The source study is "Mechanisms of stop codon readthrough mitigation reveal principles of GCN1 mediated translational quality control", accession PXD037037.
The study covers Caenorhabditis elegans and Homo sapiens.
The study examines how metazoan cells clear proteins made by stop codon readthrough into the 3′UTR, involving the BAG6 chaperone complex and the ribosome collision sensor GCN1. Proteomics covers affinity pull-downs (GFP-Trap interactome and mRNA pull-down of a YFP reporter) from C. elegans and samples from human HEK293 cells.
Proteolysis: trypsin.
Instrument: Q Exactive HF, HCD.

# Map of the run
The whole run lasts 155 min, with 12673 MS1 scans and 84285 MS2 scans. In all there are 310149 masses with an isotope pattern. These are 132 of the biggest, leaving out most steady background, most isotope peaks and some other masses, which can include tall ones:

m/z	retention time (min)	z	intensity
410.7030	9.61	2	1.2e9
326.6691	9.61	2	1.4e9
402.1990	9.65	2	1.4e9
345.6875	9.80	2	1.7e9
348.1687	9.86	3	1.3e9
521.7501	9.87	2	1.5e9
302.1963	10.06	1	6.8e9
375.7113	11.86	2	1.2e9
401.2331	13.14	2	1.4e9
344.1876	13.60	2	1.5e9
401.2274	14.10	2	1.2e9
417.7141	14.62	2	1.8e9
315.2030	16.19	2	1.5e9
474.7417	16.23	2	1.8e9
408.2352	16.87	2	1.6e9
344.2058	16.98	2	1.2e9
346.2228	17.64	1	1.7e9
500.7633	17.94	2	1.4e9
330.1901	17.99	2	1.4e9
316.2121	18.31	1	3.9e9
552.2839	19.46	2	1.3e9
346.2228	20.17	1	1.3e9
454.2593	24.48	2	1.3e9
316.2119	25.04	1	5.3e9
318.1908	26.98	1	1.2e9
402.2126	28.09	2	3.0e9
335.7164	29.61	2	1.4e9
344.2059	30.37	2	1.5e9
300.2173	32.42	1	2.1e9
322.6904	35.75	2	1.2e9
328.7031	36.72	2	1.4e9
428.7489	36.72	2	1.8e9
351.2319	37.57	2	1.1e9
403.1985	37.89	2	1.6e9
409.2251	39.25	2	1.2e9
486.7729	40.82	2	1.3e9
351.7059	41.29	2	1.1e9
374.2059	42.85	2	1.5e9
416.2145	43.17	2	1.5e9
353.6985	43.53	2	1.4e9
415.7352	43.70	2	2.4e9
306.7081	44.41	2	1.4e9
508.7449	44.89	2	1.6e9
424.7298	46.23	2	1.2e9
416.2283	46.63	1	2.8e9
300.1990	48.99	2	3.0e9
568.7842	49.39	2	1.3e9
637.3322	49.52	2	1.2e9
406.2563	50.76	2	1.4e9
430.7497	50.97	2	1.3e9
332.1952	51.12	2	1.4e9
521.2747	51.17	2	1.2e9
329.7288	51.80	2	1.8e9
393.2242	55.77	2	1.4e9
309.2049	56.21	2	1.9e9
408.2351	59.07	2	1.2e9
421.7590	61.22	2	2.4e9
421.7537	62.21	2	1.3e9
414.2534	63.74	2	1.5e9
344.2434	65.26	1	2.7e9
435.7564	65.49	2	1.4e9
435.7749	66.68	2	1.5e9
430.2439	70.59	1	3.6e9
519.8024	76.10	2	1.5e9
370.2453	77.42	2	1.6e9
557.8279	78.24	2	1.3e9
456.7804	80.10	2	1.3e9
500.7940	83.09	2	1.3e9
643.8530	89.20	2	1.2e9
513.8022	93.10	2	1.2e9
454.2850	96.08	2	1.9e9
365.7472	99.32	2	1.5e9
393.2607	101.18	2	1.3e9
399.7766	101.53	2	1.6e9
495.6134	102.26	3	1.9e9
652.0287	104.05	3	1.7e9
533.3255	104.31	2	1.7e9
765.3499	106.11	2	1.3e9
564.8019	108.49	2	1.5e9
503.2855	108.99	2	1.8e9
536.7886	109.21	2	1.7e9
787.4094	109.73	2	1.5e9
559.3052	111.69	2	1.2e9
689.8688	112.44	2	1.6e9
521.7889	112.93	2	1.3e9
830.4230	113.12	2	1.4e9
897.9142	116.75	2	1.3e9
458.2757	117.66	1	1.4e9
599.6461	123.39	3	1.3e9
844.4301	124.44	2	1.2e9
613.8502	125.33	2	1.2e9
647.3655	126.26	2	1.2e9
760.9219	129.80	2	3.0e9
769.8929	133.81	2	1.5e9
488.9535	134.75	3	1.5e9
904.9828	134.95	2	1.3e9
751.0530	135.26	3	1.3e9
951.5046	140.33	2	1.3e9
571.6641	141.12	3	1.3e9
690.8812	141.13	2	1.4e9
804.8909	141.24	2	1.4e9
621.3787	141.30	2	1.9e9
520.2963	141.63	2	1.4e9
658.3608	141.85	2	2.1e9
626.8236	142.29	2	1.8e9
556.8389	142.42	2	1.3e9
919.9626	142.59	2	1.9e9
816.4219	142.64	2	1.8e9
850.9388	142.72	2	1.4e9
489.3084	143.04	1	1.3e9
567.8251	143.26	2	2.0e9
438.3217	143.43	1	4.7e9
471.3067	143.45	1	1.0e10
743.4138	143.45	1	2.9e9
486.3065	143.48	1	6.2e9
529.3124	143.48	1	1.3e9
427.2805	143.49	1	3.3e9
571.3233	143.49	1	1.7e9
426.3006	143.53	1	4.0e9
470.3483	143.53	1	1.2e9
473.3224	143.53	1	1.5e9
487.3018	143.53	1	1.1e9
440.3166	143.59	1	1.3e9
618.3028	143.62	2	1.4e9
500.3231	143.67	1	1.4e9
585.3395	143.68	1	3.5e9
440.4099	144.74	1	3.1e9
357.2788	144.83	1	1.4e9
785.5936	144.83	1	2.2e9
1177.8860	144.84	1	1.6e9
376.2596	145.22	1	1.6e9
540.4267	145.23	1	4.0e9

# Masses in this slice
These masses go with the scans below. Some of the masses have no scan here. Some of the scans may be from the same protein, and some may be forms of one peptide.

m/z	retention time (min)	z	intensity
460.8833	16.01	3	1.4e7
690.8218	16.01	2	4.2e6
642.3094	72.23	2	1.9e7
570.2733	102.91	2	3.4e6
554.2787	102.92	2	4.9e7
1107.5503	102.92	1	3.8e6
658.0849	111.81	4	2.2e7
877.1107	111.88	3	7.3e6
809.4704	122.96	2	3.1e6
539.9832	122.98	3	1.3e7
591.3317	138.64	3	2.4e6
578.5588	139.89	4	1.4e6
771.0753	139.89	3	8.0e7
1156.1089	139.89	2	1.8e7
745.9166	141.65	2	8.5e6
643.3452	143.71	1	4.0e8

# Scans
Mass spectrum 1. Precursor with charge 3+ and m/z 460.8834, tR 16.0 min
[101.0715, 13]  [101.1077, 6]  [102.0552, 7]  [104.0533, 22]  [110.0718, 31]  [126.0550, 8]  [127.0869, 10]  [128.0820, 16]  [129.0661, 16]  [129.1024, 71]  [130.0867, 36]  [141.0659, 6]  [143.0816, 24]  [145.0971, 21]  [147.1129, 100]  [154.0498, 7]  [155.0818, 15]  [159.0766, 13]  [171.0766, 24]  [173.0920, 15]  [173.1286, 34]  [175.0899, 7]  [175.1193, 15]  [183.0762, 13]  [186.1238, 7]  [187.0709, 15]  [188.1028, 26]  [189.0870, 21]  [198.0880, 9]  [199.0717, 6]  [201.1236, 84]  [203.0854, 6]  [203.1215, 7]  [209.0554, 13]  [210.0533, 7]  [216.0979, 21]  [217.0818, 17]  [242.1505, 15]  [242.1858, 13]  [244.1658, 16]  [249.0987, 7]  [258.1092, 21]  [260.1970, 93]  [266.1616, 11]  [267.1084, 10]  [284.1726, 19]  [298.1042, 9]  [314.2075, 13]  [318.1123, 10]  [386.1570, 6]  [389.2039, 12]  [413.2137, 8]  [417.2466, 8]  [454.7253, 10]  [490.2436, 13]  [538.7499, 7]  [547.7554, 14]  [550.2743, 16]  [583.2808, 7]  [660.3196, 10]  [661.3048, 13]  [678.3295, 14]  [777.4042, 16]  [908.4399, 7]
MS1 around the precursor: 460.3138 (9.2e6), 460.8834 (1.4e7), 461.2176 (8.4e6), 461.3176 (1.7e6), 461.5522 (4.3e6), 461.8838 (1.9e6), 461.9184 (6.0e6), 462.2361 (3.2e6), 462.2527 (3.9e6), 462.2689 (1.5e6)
Peptide candidates:
  NTADAMVQHEHK (0.99)
Source protein: ATPase family AAA domain-containing protein 3 (atad-3, Q20748)
Peak annotations: 101.0715 = imm. Q | 101.1077 = imm. K | 102.0552 = imm. E | 104.0533 = imm. M | 110.0718 = imm. H | 129.1024 = y1-H2O | 130.0867 = y1-NH3 | 147.1129 = y1 | 188.1028 = a2 | 198.0880 = b2-H2O | 199.0717 = b2-NH3 | 216.0979 = b2 | 258.1092 = internal ADA | 266.1616 = y2-H2O | 284.1726 = y2 | 318.1123 = internal DAM | 389.2039 = y6++ | 413.2137 = y3 | 454.7253 = y7++ | 490.2436 = y8++ | 538.7499 = y9-H2O++ | 547.7554 = y9++ | 550.2743 = y4 | 583.2808 = y10++ | 660.3196 = y5-H2O | 661.3048 = y5-NH3 | 678.3295 = y5 | 777.4042 = y6 | 908.4399 = y7

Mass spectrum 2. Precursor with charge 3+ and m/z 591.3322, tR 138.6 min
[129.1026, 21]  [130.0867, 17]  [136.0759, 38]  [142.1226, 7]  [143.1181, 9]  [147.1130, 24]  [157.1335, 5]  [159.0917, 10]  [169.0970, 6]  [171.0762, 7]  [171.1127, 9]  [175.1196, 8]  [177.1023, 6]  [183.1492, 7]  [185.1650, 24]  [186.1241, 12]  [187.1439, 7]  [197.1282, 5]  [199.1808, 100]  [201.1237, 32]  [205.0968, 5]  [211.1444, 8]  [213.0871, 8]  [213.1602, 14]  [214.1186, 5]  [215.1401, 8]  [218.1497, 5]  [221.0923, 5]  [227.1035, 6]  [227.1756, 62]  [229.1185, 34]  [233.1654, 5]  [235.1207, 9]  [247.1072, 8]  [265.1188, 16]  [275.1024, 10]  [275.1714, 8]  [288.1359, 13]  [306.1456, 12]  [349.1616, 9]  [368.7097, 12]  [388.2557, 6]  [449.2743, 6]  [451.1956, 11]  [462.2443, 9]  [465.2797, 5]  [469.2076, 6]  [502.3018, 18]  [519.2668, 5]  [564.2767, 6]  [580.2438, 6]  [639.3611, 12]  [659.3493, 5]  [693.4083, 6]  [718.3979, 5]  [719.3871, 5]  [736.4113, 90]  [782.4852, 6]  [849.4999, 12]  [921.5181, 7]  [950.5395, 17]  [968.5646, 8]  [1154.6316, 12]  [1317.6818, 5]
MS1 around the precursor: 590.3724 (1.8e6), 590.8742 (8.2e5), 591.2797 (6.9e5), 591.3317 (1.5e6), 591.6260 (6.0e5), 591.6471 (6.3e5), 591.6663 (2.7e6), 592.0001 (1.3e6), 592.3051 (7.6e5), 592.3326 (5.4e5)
Peptide candidates:
  LLVEYGFTLPHNLGAK (0.99)
Source protein: SET domain-containing protein (set-29, Q9BPP1)
Peak annotations: 129.1026 = y1-H2O | 130.0867 = y1-NH3 | 136.0759 = imm. Y | 143.1181 = internal LG-CO | 147.1130 = y1 | 171.1127 = internal LG | 177.1023 = internal GF-CO | 183.1492 = internal LP-CO | 185.1650 = internal LV-CO | 187.1439 = internal TL-CO | 197.1282 = internal TL-H2O | 199.1808 = a2 | 201.1237 = y2-NH3 | 205.0968 = internal GF | 211.1444 = internal LP | 213.1602 = internal LV | 215.1401 = internal TL | 218.1497 = y2 | 221.0923 = internal YG | 227.1756 = b2 | 229.1185 = internal VE | 235.1207 = internal PH | 275.1714 = y3 | 288.1359 = internal GFT-H2O | 306.1456 = internal GFT | 349.1616 = internal PHN | 368.7097 = y7++ | 388.2557 = y4 | 462.2443 = internal LPHN | 469.2076 = internal YGFT | 502.3018 = y5 | 519.2668 = internal PHNLG | 639.3611 = y6 | 659.3493 = y12++ | 719.3871 = y7-NH3 | 736.4113 = y7 | 849.4999 = y8 | 950.5395 = y9 | 1154.6316 = y11 | 1317.6818 = y12

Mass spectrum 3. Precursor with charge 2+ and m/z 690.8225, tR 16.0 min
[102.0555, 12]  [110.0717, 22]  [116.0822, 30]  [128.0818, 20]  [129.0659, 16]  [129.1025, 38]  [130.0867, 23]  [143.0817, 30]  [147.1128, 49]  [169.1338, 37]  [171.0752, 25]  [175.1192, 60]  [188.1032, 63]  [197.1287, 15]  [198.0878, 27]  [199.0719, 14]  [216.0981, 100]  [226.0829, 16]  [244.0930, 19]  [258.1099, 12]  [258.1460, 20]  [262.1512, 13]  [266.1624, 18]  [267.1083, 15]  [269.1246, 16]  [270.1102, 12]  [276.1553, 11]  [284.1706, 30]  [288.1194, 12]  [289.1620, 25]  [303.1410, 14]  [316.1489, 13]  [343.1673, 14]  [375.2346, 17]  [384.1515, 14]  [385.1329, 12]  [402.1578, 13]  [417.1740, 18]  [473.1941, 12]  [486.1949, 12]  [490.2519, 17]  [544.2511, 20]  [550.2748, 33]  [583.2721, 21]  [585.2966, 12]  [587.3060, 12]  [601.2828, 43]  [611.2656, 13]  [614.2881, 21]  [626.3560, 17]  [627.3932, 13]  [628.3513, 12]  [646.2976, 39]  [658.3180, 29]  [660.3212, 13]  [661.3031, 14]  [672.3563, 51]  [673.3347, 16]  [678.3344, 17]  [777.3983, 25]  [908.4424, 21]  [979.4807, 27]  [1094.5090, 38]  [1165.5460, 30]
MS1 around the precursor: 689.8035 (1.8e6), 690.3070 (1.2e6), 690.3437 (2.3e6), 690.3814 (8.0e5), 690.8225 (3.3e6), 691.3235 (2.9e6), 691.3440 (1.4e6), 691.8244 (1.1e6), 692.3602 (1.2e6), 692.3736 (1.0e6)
Same neutral mass as scan 1, at another charge and at about the same time. Shared peaks include that scan's b2, y1, y2, y4, y5, y6, y7 and y10++.
Peptide candidates:
  NTADAMVQHEHK (0.99)
Source protein: ATPase family AAA domain-containing protein 3 (atad-3, Q20748)
Peak annotations: 102.0555 = imm. E | 110.0717 = imm. H | 129.1025 = y1-H2O | 130.0867 = y1-NH3 | 147.1128 = y1 | 188.1032 = a2 | 198.0878 = b2-H2O | 199.0719 = b2-NH3 | 216.0981 = b2 | 258.1099 = internal ADA | 266.1624 = y2-H2O | 267.1083 = internal HE | 269.1246 = b3-H2O | 270.1102 = b3-NH3 | 284.1706 = y2 | 288.1194 = internal TAD | 384.1515 = b4-H2O | 385.1329 = b4-NH3 | 402.1578 = b4 | 473.1941 = b5 | 550.2748 = y4 | 583.2721 = y10++ | 660.3212 = y5-H2O | 661.3031 = y5-NH3 | 678.3344 = y5 | 777.3983 = y6 | 908.4424 = y7 | 979.4807 = y8 | 1094.5090 = y9 | 1165.5460 = y10

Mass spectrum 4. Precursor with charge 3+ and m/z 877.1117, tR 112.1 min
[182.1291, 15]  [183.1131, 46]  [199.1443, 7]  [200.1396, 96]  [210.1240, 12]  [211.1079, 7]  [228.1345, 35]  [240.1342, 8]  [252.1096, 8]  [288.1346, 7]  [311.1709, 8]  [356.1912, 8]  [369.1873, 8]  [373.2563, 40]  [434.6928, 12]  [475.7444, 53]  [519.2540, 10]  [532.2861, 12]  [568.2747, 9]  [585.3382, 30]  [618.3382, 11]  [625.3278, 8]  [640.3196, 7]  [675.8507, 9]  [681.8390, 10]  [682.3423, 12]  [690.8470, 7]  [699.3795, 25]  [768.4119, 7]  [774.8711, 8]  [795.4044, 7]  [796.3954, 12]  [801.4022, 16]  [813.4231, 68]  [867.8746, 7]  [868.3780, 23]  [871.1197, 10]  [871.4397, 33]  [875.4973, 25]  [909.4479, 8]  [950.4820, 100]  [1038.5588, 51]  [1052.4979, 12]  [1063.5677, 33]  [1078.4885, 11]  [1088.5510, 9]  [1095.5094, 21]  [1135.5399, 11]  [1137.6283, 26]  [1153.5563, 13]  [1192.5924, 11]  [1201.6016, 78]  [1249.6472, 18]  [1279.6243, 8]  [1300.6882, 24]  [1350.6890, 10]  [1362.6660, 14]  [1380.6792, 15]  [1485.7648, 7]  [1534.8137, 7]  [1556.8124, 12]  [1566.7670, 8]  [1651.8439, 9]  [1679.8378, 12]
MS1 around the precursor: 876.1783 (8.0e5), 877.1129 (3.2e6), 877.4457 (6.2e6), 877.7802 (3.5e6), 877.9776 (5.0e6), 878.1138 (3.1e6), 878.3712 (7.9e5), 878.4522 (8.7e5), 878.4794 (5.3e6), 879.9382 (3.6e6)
Peptide candidates:
  QVPEGREPSDLATWIHNNPDVVR (0.99)
Source protein: ANK_REP_REGION domain-containing protein (CELE_R31.2, Q22015)
Peak annotations: 200.1396 = a2 | 210.1240 = b2-H2O | 211.1079 = b2-NH3 | 228.1345 = b2 | 252.1096 = internal HN | 288.1346 = internal TW | 373.2563 = y3 | 475.7444 = y8++ | 532.2861 = y9++ | 585.3382 = y5 | 625.3278 = y10++ | 640.3196 = b12++ | 675.8507 = y11++ | 681.8390 = b13-H2O++ | 682.3423 = b13-H2O++ 13C | 690.8470 = b13++ | 699.3795 = y6 | 774.8711 = b14-H2O++ | 796.3954 = b7 | 801.4022 = y21+++ | 813.4231 = y7 | 871.4397 = precursor-NH3+++ | 950.4820 = y8 | 1063.5677 = y9 | 1078.4885 = b10-NH3 | 1088.5510 = y19++ | 1095.5094 = b10 | 1192.5924 = y21-H2O++ | 1201.6016 = y21++ | 1249.6472 = y10 | 1279.6243 = b12 | 1350.6890 = y11 | 1362.6660 = b13-H2O | 1380.6792 = b13 | 1534.8137 = y13 | 1566.7670 = b14 | 1651.8439 = a15 | 1679.8378 = b15
Likely interfering peptide: VVAGGAYVYGTVTAATVR/2 at m/z 877.98, with 199.1443 = b2 | 875.4973 = y9 | 1038.5588 = y10 | 1137.6283 = y11 | 1300.6882 = y12 | 1485.7648 = y15 | 1556.8124 = y16

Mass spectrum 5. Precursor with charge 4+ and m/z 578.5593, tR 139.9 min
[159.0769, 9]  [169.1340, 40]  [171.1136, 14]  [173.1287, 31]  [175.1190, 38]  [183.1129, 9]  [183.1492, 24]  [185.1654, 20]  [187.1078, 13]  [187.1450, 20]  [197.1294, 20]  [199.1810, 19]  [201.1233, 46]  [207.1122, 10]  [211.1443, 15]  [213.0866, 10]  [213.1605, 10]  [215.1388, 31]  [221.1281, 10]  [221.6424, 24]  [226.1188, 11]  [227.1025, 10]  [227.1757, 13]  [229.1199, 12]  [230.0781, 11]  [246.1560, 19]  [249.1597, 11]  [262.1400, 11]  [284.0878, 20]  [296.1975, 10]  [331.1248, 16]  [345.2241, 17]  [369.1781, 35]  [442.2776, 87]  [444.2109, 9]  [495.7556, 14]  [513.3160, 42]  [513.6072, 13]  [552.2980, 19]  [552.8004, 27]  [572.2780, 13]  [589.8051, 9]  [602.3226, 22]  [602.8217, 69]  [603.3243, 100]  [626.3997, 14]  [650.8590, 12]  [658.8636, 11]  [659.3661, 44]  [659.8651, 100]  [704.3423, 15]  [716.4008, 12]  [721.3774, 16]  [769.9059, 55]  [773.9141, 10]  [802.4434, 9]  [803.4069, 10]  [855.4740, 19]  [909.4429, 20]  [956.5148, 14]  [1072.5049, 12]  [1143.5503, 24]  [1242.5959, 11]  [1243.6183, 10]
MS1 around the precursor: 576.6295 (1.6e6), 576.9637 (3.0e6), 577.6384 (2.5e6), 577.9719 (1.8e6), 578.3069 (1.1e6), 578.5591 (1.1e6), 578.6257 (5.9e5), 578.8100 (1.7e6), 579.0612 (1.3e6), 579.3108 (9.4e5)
Peptide candidates:
  SLAQHSGLDYAVLTGGDIAPLGR (0.99)
Source protein: ATPase family AAA domain-containing protein 3 (atad-3, Q20748)
Peak annotations: 173.1287 = a2 | 175.1190 = y1 | 183.1129 = b2-H2O | 201.1233 = b2 | 221.6424 = y4++ | 230.0781 = internal GGD | 331.1248 = internal TGGD | 345.2241 = y3 | 442.2776 = y4 | 513.3160 = y5 | 572.2780 = b11++ | 626.3997 = y6 | 855.4740 = y9 | 909.4429 = b9 | 956.5148 = y10 | 1072.5049 = b10 | 1143.5503 = b11

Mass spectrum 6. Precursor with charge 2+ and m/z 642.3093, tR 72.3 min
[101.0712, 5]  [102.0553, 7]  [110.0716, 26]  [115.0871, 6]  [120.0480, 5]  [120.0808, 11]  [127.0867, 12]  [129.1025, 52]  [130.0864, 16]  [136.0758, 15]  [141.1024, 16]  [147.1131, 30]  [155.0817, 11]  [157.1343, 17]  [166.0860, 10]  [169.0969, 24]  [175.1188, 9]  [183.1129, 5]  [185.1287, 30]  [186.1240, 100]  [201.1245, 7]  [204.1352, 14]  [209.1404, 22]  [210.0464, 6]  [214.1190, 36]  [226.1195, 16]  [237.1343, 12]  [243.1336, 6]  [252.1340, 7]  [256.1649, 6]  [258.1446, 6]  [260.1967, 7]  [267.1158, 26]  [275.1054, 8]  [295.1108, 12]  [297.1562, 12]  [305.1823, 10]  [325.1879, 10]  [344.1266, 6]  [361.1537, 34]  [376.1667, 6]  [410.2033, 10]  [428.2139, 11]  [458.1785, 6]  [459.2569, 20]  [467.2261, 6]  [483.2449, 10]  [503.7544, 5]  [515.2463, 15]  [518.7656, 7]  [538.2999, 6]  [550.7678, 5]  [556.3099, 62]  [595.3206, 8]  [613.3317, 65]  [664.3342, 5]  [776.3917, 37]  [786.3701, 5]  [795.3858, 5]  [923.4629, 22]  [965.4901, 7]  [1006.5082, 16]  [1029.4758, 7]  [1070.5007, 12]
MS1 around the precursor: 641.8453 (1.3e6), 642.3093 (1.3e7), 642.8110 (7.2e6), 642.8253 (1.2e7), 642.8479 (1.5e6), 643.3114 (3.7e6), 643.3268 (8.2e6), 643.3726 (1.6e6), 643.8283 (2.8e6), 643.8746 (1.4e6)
Peptide candidates:
  NVM[+15.9949]FYGPPGTGK (0.99)
Source protein: ATPase family AAA domain-containing protein 3 (atad-3, Q20748)
Peak annotations: 120.0808 = imm. F | 127.0867 = internal GP-CO | 129.1025 = y1-H2O | 130.0864 = y1-NH3 | 136.0758 = imm. Y | 147.1131 = y1 | 155.0817 = internal GP | 186.1240 = a2 | 204.1352 = y2 | 214.1190 = b2 | 252.1340 = internal GPP | 267.1158 = internal M[+15.9949]F-CO | 295.1108 = internal M[+15.9949]F | 297.1562 = b3-CH4SO | 305.1823 = y3 | 344.1266 = b3-NH3 | 361.1537 = b3 | 410.2033 = internal PPGTG | 458.1785 = internal M[+15.9949]FY | 459.2569 = y5 | 538.2999 = y6-H2O | 556.3099 = y6 | 595.3206 = y7-H2O | 613.3317 = y7 | 776.3917 = y8 | 923.4629 = y9 | 1070.5007 = y10

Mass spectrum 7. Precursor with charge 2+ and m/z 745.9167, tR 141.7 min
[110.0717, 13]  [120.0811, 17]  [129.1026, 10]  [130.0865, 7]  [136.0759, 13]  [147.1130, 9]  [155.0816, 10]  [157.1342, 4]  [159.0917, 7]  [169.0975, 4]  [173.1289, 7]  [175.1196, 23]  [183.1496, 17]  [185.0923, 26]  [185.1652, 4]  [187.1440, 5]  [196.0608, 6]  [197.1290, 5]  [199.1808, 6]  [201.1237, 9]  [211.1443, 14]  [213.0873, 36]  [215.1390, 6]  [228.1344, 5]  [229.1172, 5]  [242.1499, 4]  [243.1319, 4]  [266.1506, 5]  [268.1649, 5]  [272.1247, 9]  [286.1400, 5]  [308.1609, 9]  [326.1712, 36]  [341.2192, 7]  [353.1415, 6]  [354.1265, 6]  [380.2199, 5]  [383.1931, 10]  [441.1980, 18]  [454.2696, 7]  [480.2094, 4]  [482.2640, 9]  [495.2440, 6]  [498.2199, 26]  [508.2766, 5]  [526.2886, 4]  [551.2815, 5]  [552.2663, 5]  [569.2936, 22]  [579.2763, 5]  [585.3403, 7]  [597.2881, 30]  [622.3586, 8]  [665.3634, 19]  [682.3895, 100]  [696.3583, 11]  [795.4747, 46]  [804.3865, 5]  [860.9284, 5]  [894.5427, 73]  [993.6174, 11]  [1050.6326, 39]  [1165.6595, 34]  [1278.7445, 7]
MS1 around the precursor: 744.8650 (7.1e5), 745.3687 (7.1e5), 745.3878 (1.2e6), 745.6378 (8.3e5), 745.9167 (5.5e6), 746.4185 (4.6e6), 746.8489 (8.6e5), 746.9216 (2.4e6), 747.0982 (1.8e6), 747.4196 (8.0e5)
Peptide candidates:
  DPLN[+0.9840]GVVLPPALER (0.99)
Source protein: ATPase family AAA domain-containing protein 3 (atad-3, Q20748)
Peak annotations: 169.0975 = internal PA | 175.1196 = y1 | 183.1496 = internal PL-CO | 185.0923 = a2 | 201.1237 = internal LN[+0.9840]-CO | 211.1443 = internal PL | 213.0873 = b2 | 229.1172 = internal LN[+0.9840] | 266.1506 = internal PPA | 272.1247 = internal N[+0.9840]GV | 286.1400 = internal LN[+0.9840]G | 308.1609 = b3-H2O | 326.1712 = b3 | 383.1931 = internal PLN[+0.9840]G | 441.1980 = b4 | 480.2094 = b5-H2O | 482.2640 = internal PLN[+0.9840]GV | 498.2199 = b5 | 508.2766 = internal PPALE | 569.2936 = a6 | 579.2763 = b6-H2O | 585.3403 = y5 | 597.2881 = b6 | 665.3634 = y6-NH3 | 682.3895 = y6 | 696.3583 = b7 | 795.4747 = y7 | 894.5427 = y8 | 993.6174 = y9 | 1050.6326 = y10 | 1165.6595 = y11 | 1278.7445 = y12

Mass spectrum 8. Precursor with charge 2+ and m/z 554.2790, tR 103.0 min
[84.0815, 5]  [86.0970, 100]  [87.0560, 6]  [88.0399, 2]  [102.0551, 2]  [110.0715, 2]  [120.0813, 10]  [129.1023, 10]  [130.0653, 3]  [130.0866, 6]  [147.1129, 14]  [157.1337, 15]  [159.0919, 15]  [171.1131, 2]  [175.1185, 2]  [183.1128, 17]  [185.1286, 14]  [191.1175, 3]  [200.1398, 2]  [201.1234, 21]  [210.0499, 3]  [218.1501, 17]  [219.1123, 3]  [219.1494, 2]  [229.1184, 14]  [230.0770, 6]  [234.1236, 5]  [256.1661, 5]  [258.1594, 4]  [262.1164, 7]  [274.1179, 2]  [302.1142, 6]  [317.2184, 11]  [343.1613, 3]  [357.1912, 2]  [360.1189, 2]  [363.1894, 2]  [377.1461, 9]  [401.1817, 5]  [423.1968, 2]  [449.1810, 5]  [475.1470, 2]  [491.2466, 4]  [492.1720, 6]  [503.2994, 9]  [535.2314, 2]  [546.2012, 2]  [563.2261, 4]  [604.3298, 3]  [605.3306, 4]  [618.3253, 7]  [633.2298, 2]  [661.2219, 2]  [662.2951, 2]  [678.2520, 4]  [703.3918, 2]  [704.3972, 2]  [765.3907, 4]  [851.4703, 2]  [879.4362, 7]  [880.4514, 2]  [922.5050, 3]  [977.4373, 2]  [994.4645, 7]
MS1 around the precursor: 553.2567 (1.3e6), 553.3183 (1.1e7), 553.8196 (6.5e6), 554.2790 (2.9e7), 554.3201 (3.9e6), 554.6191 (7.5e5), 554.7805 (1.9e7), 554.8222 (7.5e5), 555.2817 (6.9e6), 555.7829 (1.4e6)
Peptide candidates:
  LDNFDWVAK (0.99)
Source protein: ATPase family AAA domain-containing protein 3 (atad-3, Q20748)
Peak annotations: 84.0815 = imm. K-NH3 | 86.0970 = imm. L/I | 87.0560 = imm. N | 88.0399 = imm. D | 120.0813 = imm. F | 129.1023 = y1-H2O | 130.0866 = y1-NH3 | 147.1129 = y1 | 159.0919 = imm. W | 171.1131 = internal VA | 200.1398 = y2-H2O | 201.1234 = a2 | 218.1501 = y2 | 229.1184 = b2 | 230.0770 = internal DN | 234.1236 = internal NF-CO | 262.1164 = internal NF | 274.1179 = internal DW-CO | 302.1142 = internal DW | 317.2184 = y3 | 343.1613 = b3 | 357.1912 = internal WVA | 377.1461 = internal DNF | 401.1817 = internal DWV | 449.1810 = internal FDW | 492.1720 = internal DNFD | 503.2994 = y4 | 563.2261 = internal NFDW | 618.3253 = y5 | 765.3907 = y6 | 879.4362 = y7 | 977.4373 = y8-NH3 | 994.4645 = y8

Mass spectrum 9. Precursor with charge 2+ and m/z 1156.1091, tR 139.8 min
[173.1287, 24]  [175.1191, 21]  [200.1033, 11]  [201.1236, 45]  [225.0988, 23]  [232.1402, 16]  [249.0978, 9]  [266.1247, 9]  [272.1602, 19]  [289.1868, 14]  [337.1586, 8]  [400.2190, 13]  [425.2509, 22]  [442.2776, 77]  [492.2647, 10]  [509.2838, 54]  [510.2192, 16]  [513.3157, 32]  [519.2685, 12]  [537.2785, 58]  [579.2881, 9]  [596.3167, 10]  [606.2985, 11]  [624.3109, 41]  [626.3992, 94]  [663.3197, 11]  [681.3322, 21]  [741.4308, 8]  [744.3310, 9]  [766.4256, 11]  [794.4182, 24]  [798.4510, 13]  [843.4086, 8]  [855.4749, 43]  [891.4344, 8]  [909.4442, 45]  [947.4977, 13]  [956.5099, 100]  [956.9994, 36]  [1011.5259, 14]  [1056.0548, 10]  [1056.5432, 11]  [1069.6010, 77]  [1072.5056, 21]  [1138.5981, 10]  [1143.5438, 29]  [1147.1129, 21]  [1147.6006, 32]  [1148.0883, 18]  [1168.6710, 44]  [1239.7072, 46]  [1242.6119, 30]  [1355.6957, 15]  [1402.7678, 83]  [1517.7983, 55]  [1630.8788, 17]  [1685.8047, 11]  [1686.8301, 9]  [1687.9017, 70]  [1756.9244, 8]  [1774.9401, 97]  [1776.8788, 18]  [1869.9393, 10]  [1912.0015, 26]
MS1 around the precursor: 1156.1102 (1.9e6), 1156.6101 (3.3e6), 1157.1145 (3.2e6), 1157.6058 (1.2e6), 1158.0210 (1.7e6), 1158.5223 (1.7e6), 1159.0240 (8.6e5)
Same neutral mass as scan 5, at another charge and at about the same time. Recurring here: that scan's b10, b11, y1, y4, y5, y6, y9 and y10.
Peptide candidates:
  SLAQHSGLDYAVLTGGDIAPLGR (0.99)
Source protein: ATPase family AAA domain-containing protein 3 (atad-3, Q20748)
Peak annotations: 173.1287 = a2 | 175.1191 = y1 | 200.1033 = internal AQ | 201.1236 = b2 | 225.0988 = internal HS | 232.1402 = y2 | 266.1247 = internal QH | 272.1602 = b3 | 400.2190 = b4 | 425.2509 = y4-NH3 | 442.2776 = y4 | 509.2838 = a5 | 513.3157 = y5 | 519.2685 = b5-H2O | 537.2785 = b5 | 596.3167 = a6 | 606.2985 = b6-H2O | 624.3109 = b6 | 626.3992 = y6 | 663.3197 = b7-H2O | 681.3322 = b7 | 741.4308 = y7 | 766.4256 = a8 | 794.4182 = b8 | 798.4510 = y8 | 843.4086 = b17++ | 855.4749 = y9 | 891.4344 = b9-H2O | 909.4442 = b9 | 947.4977 = y19-H2O++ | 956.5099 = y10 | 1011.5259 = y20-H2O++ | 1056.0548 = y21++ | 1069.6010 = y11 | 1072.5056 = b10 | 1143.5438 = b11 | 1147.6006 = precursor-NH3++ | 1168.6710 = y12 | 1239.7072 = y13 | 1242.6119 = b12 | 1355.6957 = b13 | 1402.7678 = y14 | 1517.7983 = y15 | 1630.8788 = y16 | 1685.8047 = b17 | 1687.9017 = y17 | 1756.9244 = y18-H2O | 1774.9401 = y18 | 1869.9393 = b19 | 1912.0015 = y19

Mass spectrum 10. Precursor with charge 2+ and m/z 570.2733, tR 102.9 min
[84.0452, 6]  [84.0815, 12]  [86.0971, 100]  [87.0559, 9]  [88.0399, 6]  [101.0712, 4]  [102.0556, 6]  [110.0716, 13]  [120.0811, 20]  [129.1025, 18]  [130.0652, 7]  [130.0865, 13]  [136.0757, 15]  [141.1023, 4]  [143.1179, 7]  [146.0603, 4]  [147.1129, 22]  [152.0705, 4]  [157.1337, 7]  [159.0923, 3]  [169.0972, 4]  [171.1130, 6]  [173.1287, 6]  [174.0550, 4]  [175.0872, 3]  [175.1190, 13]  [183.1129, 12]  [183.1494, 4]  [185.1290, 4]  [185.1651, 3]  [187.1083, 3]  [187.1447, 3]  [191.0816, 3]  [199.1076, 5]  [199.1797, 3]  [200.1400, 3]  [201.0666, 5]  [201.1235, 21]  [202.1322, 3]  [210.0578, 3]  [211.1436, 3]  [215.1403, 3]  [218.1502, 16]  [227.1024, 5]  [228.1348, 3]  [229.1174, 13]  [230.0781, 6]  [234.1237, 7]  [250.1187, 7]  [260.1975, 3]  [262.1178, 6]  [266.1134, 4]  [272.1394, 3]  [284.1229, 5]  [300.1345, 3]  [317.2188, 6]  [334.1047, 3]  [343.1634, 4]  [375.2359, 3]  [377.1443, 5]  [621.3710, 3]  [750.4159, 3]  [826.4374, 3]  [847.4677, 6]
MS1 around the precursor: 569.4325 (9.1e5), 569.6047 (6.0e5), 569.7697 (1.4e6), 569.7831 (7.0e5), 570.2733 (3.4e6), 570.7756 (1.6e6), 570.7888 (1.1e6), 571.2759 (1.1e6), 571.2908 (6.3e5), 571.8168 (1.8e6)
Relative to scan 8, the neutral mass is about 31.99 Da heavier. Shared peaks include scan 8's b2, b3, y1, y2 and y3.
Peptide candidates:
  LDNFDW[+31.9898]VAK (0.85)
  something unlisted (0.15)
Source protein: ATPase family AAA domain-containing protein 3 (atad-3, Q20748)
Peak annotations: 84.0815 = imm. K-NH3 | 86.0971 = imm. L/I | 87.0559 = imm. N | 88.0399 = imm. D | 120.0811 = imm. F | 129.1025 = y1-H2O | 130.0865 = y1-NH3 | 143.1179 = internal VA-CO | 147.1129 = y1 | 159.0923 = imm. W | 171.1130 = internal VA | 200.1400 = y2-H2O | 201.1235 = a2 | 218.1502 = y2 | 229.1174 = b2 | 230.0781 = internal DN | 234.1237 = internal NF-CO | 262.1178 = internal NF | 317.2188 = y3 | 334.1047 = internal DW[+31.9898] | 343.1634 = b3 | 377.1443 = internal DNF

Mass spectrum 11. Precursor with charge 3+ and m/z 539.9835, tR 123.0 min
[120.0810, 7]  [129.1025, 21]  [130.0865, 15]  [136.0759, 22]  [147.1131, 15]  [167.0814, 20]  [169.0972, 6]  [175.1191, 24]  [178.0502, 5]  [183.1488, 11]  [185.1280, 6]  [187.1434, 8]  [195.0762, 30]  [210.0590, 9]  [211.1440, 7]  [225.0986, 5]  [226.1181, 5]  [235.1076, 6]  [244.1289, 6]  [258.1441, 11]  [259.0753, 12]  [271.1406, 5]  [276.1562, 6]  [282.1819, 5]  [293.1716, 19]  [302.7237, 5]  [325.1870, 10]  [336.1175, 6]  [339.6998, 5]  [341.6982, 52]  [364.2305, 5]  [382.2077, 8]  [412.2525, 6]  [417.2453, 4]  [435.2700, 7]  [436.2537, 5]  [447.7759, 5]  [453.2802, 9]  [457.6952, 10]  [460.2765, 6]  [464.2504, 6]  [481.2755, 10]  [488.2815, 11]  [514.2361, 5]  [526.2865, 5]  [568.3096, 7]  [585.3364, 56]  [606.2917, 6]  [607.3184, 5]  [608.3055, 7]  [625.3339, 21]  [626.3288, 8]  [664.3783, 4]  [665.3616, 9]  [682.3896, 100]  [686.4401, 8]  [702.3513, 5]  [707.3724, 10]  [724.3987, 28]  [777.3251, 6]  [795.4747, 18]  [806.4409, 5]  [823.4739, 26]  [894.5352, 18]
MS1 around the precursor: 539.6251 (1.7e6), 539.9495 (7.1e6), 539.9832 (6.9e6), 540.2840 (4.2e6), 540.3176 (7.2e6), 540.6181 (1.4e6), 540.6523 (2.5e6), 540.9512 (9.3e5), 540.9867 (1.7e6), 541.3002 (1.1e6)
Against scan 7, this peptide measures about 127.11 Da heavier. The peaks in common include scan 7's y1, y5, y6, y7 and y8. Moved by the same mass: that scan's b4 to 568.3096 (b5 here), b5 to 625.3339 (b6 here), b6 to 724.3987 (b7 here), b7 to 823.4739 (b8 here).
Peptide candidates:
  KDPLNGVVLPPALER (0.99)
Source protein: ATPase family AAA domain-containing protein 3 (atad-3, Q20748)
Peak annotations: 169.0972 = internal PA | 175.1191 = y1 | 183.1488 = internal PL-CO | 185.1280 = internal AL | 211.1440 = internal PL | 226.1181 = b2-H2O | 244.1289 = b2 | 271.1406 = internal NGV | 282.1819 = internal PAL | 293.1716 = y5++ | 325.1870 = internal PLN | 341.6982 = y6++ | 382.2077 = internal PLNG | 417.2453 = y3 | 436.2537 = b4-H2O | 447.7759 = y8++ | 481.2755 = internal PLNGV | 488.2815 = y4 | 568.3096 = b5 | 585.3364 = y5 | 607.3184 = b6-H2O | 608.3055 = b6-NH3 | 625.3339 = b6 | 664.3783 = y6-H2O | 665.3616 = y6-NH3 | 682.3896 = y6 | 707.3724 = b7-NH3 | 724.3987 = b7 | 795.4747 = y7 | 806.4409 = b8-NH3 | 823.4739 = b8 | 894.5352 = y8

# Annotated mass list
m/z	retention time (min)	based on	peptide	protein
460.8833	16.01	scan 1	NTADAMVQHEHK	atad-3
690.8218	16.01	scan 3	NTADAMVQHEHK	atad-3
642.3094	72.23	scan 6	NVM[+15.9949]FYGPPGTGK	atad-3
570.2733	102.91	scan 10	LDNFDW[+31.9898]VAK	atad-3
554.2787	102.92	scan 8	LDNFDWVAK	atad-3
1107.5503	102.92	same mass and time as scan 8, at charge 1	LDNFDWVAK	atad-3
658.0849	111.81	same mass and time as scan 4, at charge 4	QVPEGREPSDLATWIHNNPDVVR	ANK_REP_REGION domain-containing protein (Q22015)
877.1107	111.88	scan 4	QVPEGREPSDLATWIHNNPDVVR	ANK_REP_REGION domain-containing protein (Q22015)
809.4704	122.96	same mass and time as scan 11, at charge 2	KDPLNGVVLPPALER	atad-3
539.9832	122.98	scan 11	KDPLNGVVLPPALER	atad-3
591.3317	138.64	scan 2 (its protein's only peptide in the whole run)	LLVEYGFTLPHNLGAK	set-29 (rests on one peptide)
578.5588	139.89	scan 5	SLAQHSGLDYAVLTGGDIAPLGR	atad-3
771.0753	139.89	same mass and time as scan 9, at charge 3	SLAQHSGLDYAVLTGGDIAPLGR	atad-3
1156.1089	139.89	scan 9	SLAQHSGLDYAVLTGGDIAPLGR	atad-3
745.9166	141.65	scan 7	DPLN[+0.9840]GVVLPPALER	atad-3
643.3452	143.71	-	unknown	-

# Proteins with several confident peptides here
- Scans 1, 3, 5, 6, 7, 8, 9, 10 and 11: 6 peptides of ATPase family AAA domain-containing protein 3 (atad-3, Q20748). These scans cover residues 309-323, 344-355, 361-383, 505-513 and 556-567 of its 595 residues.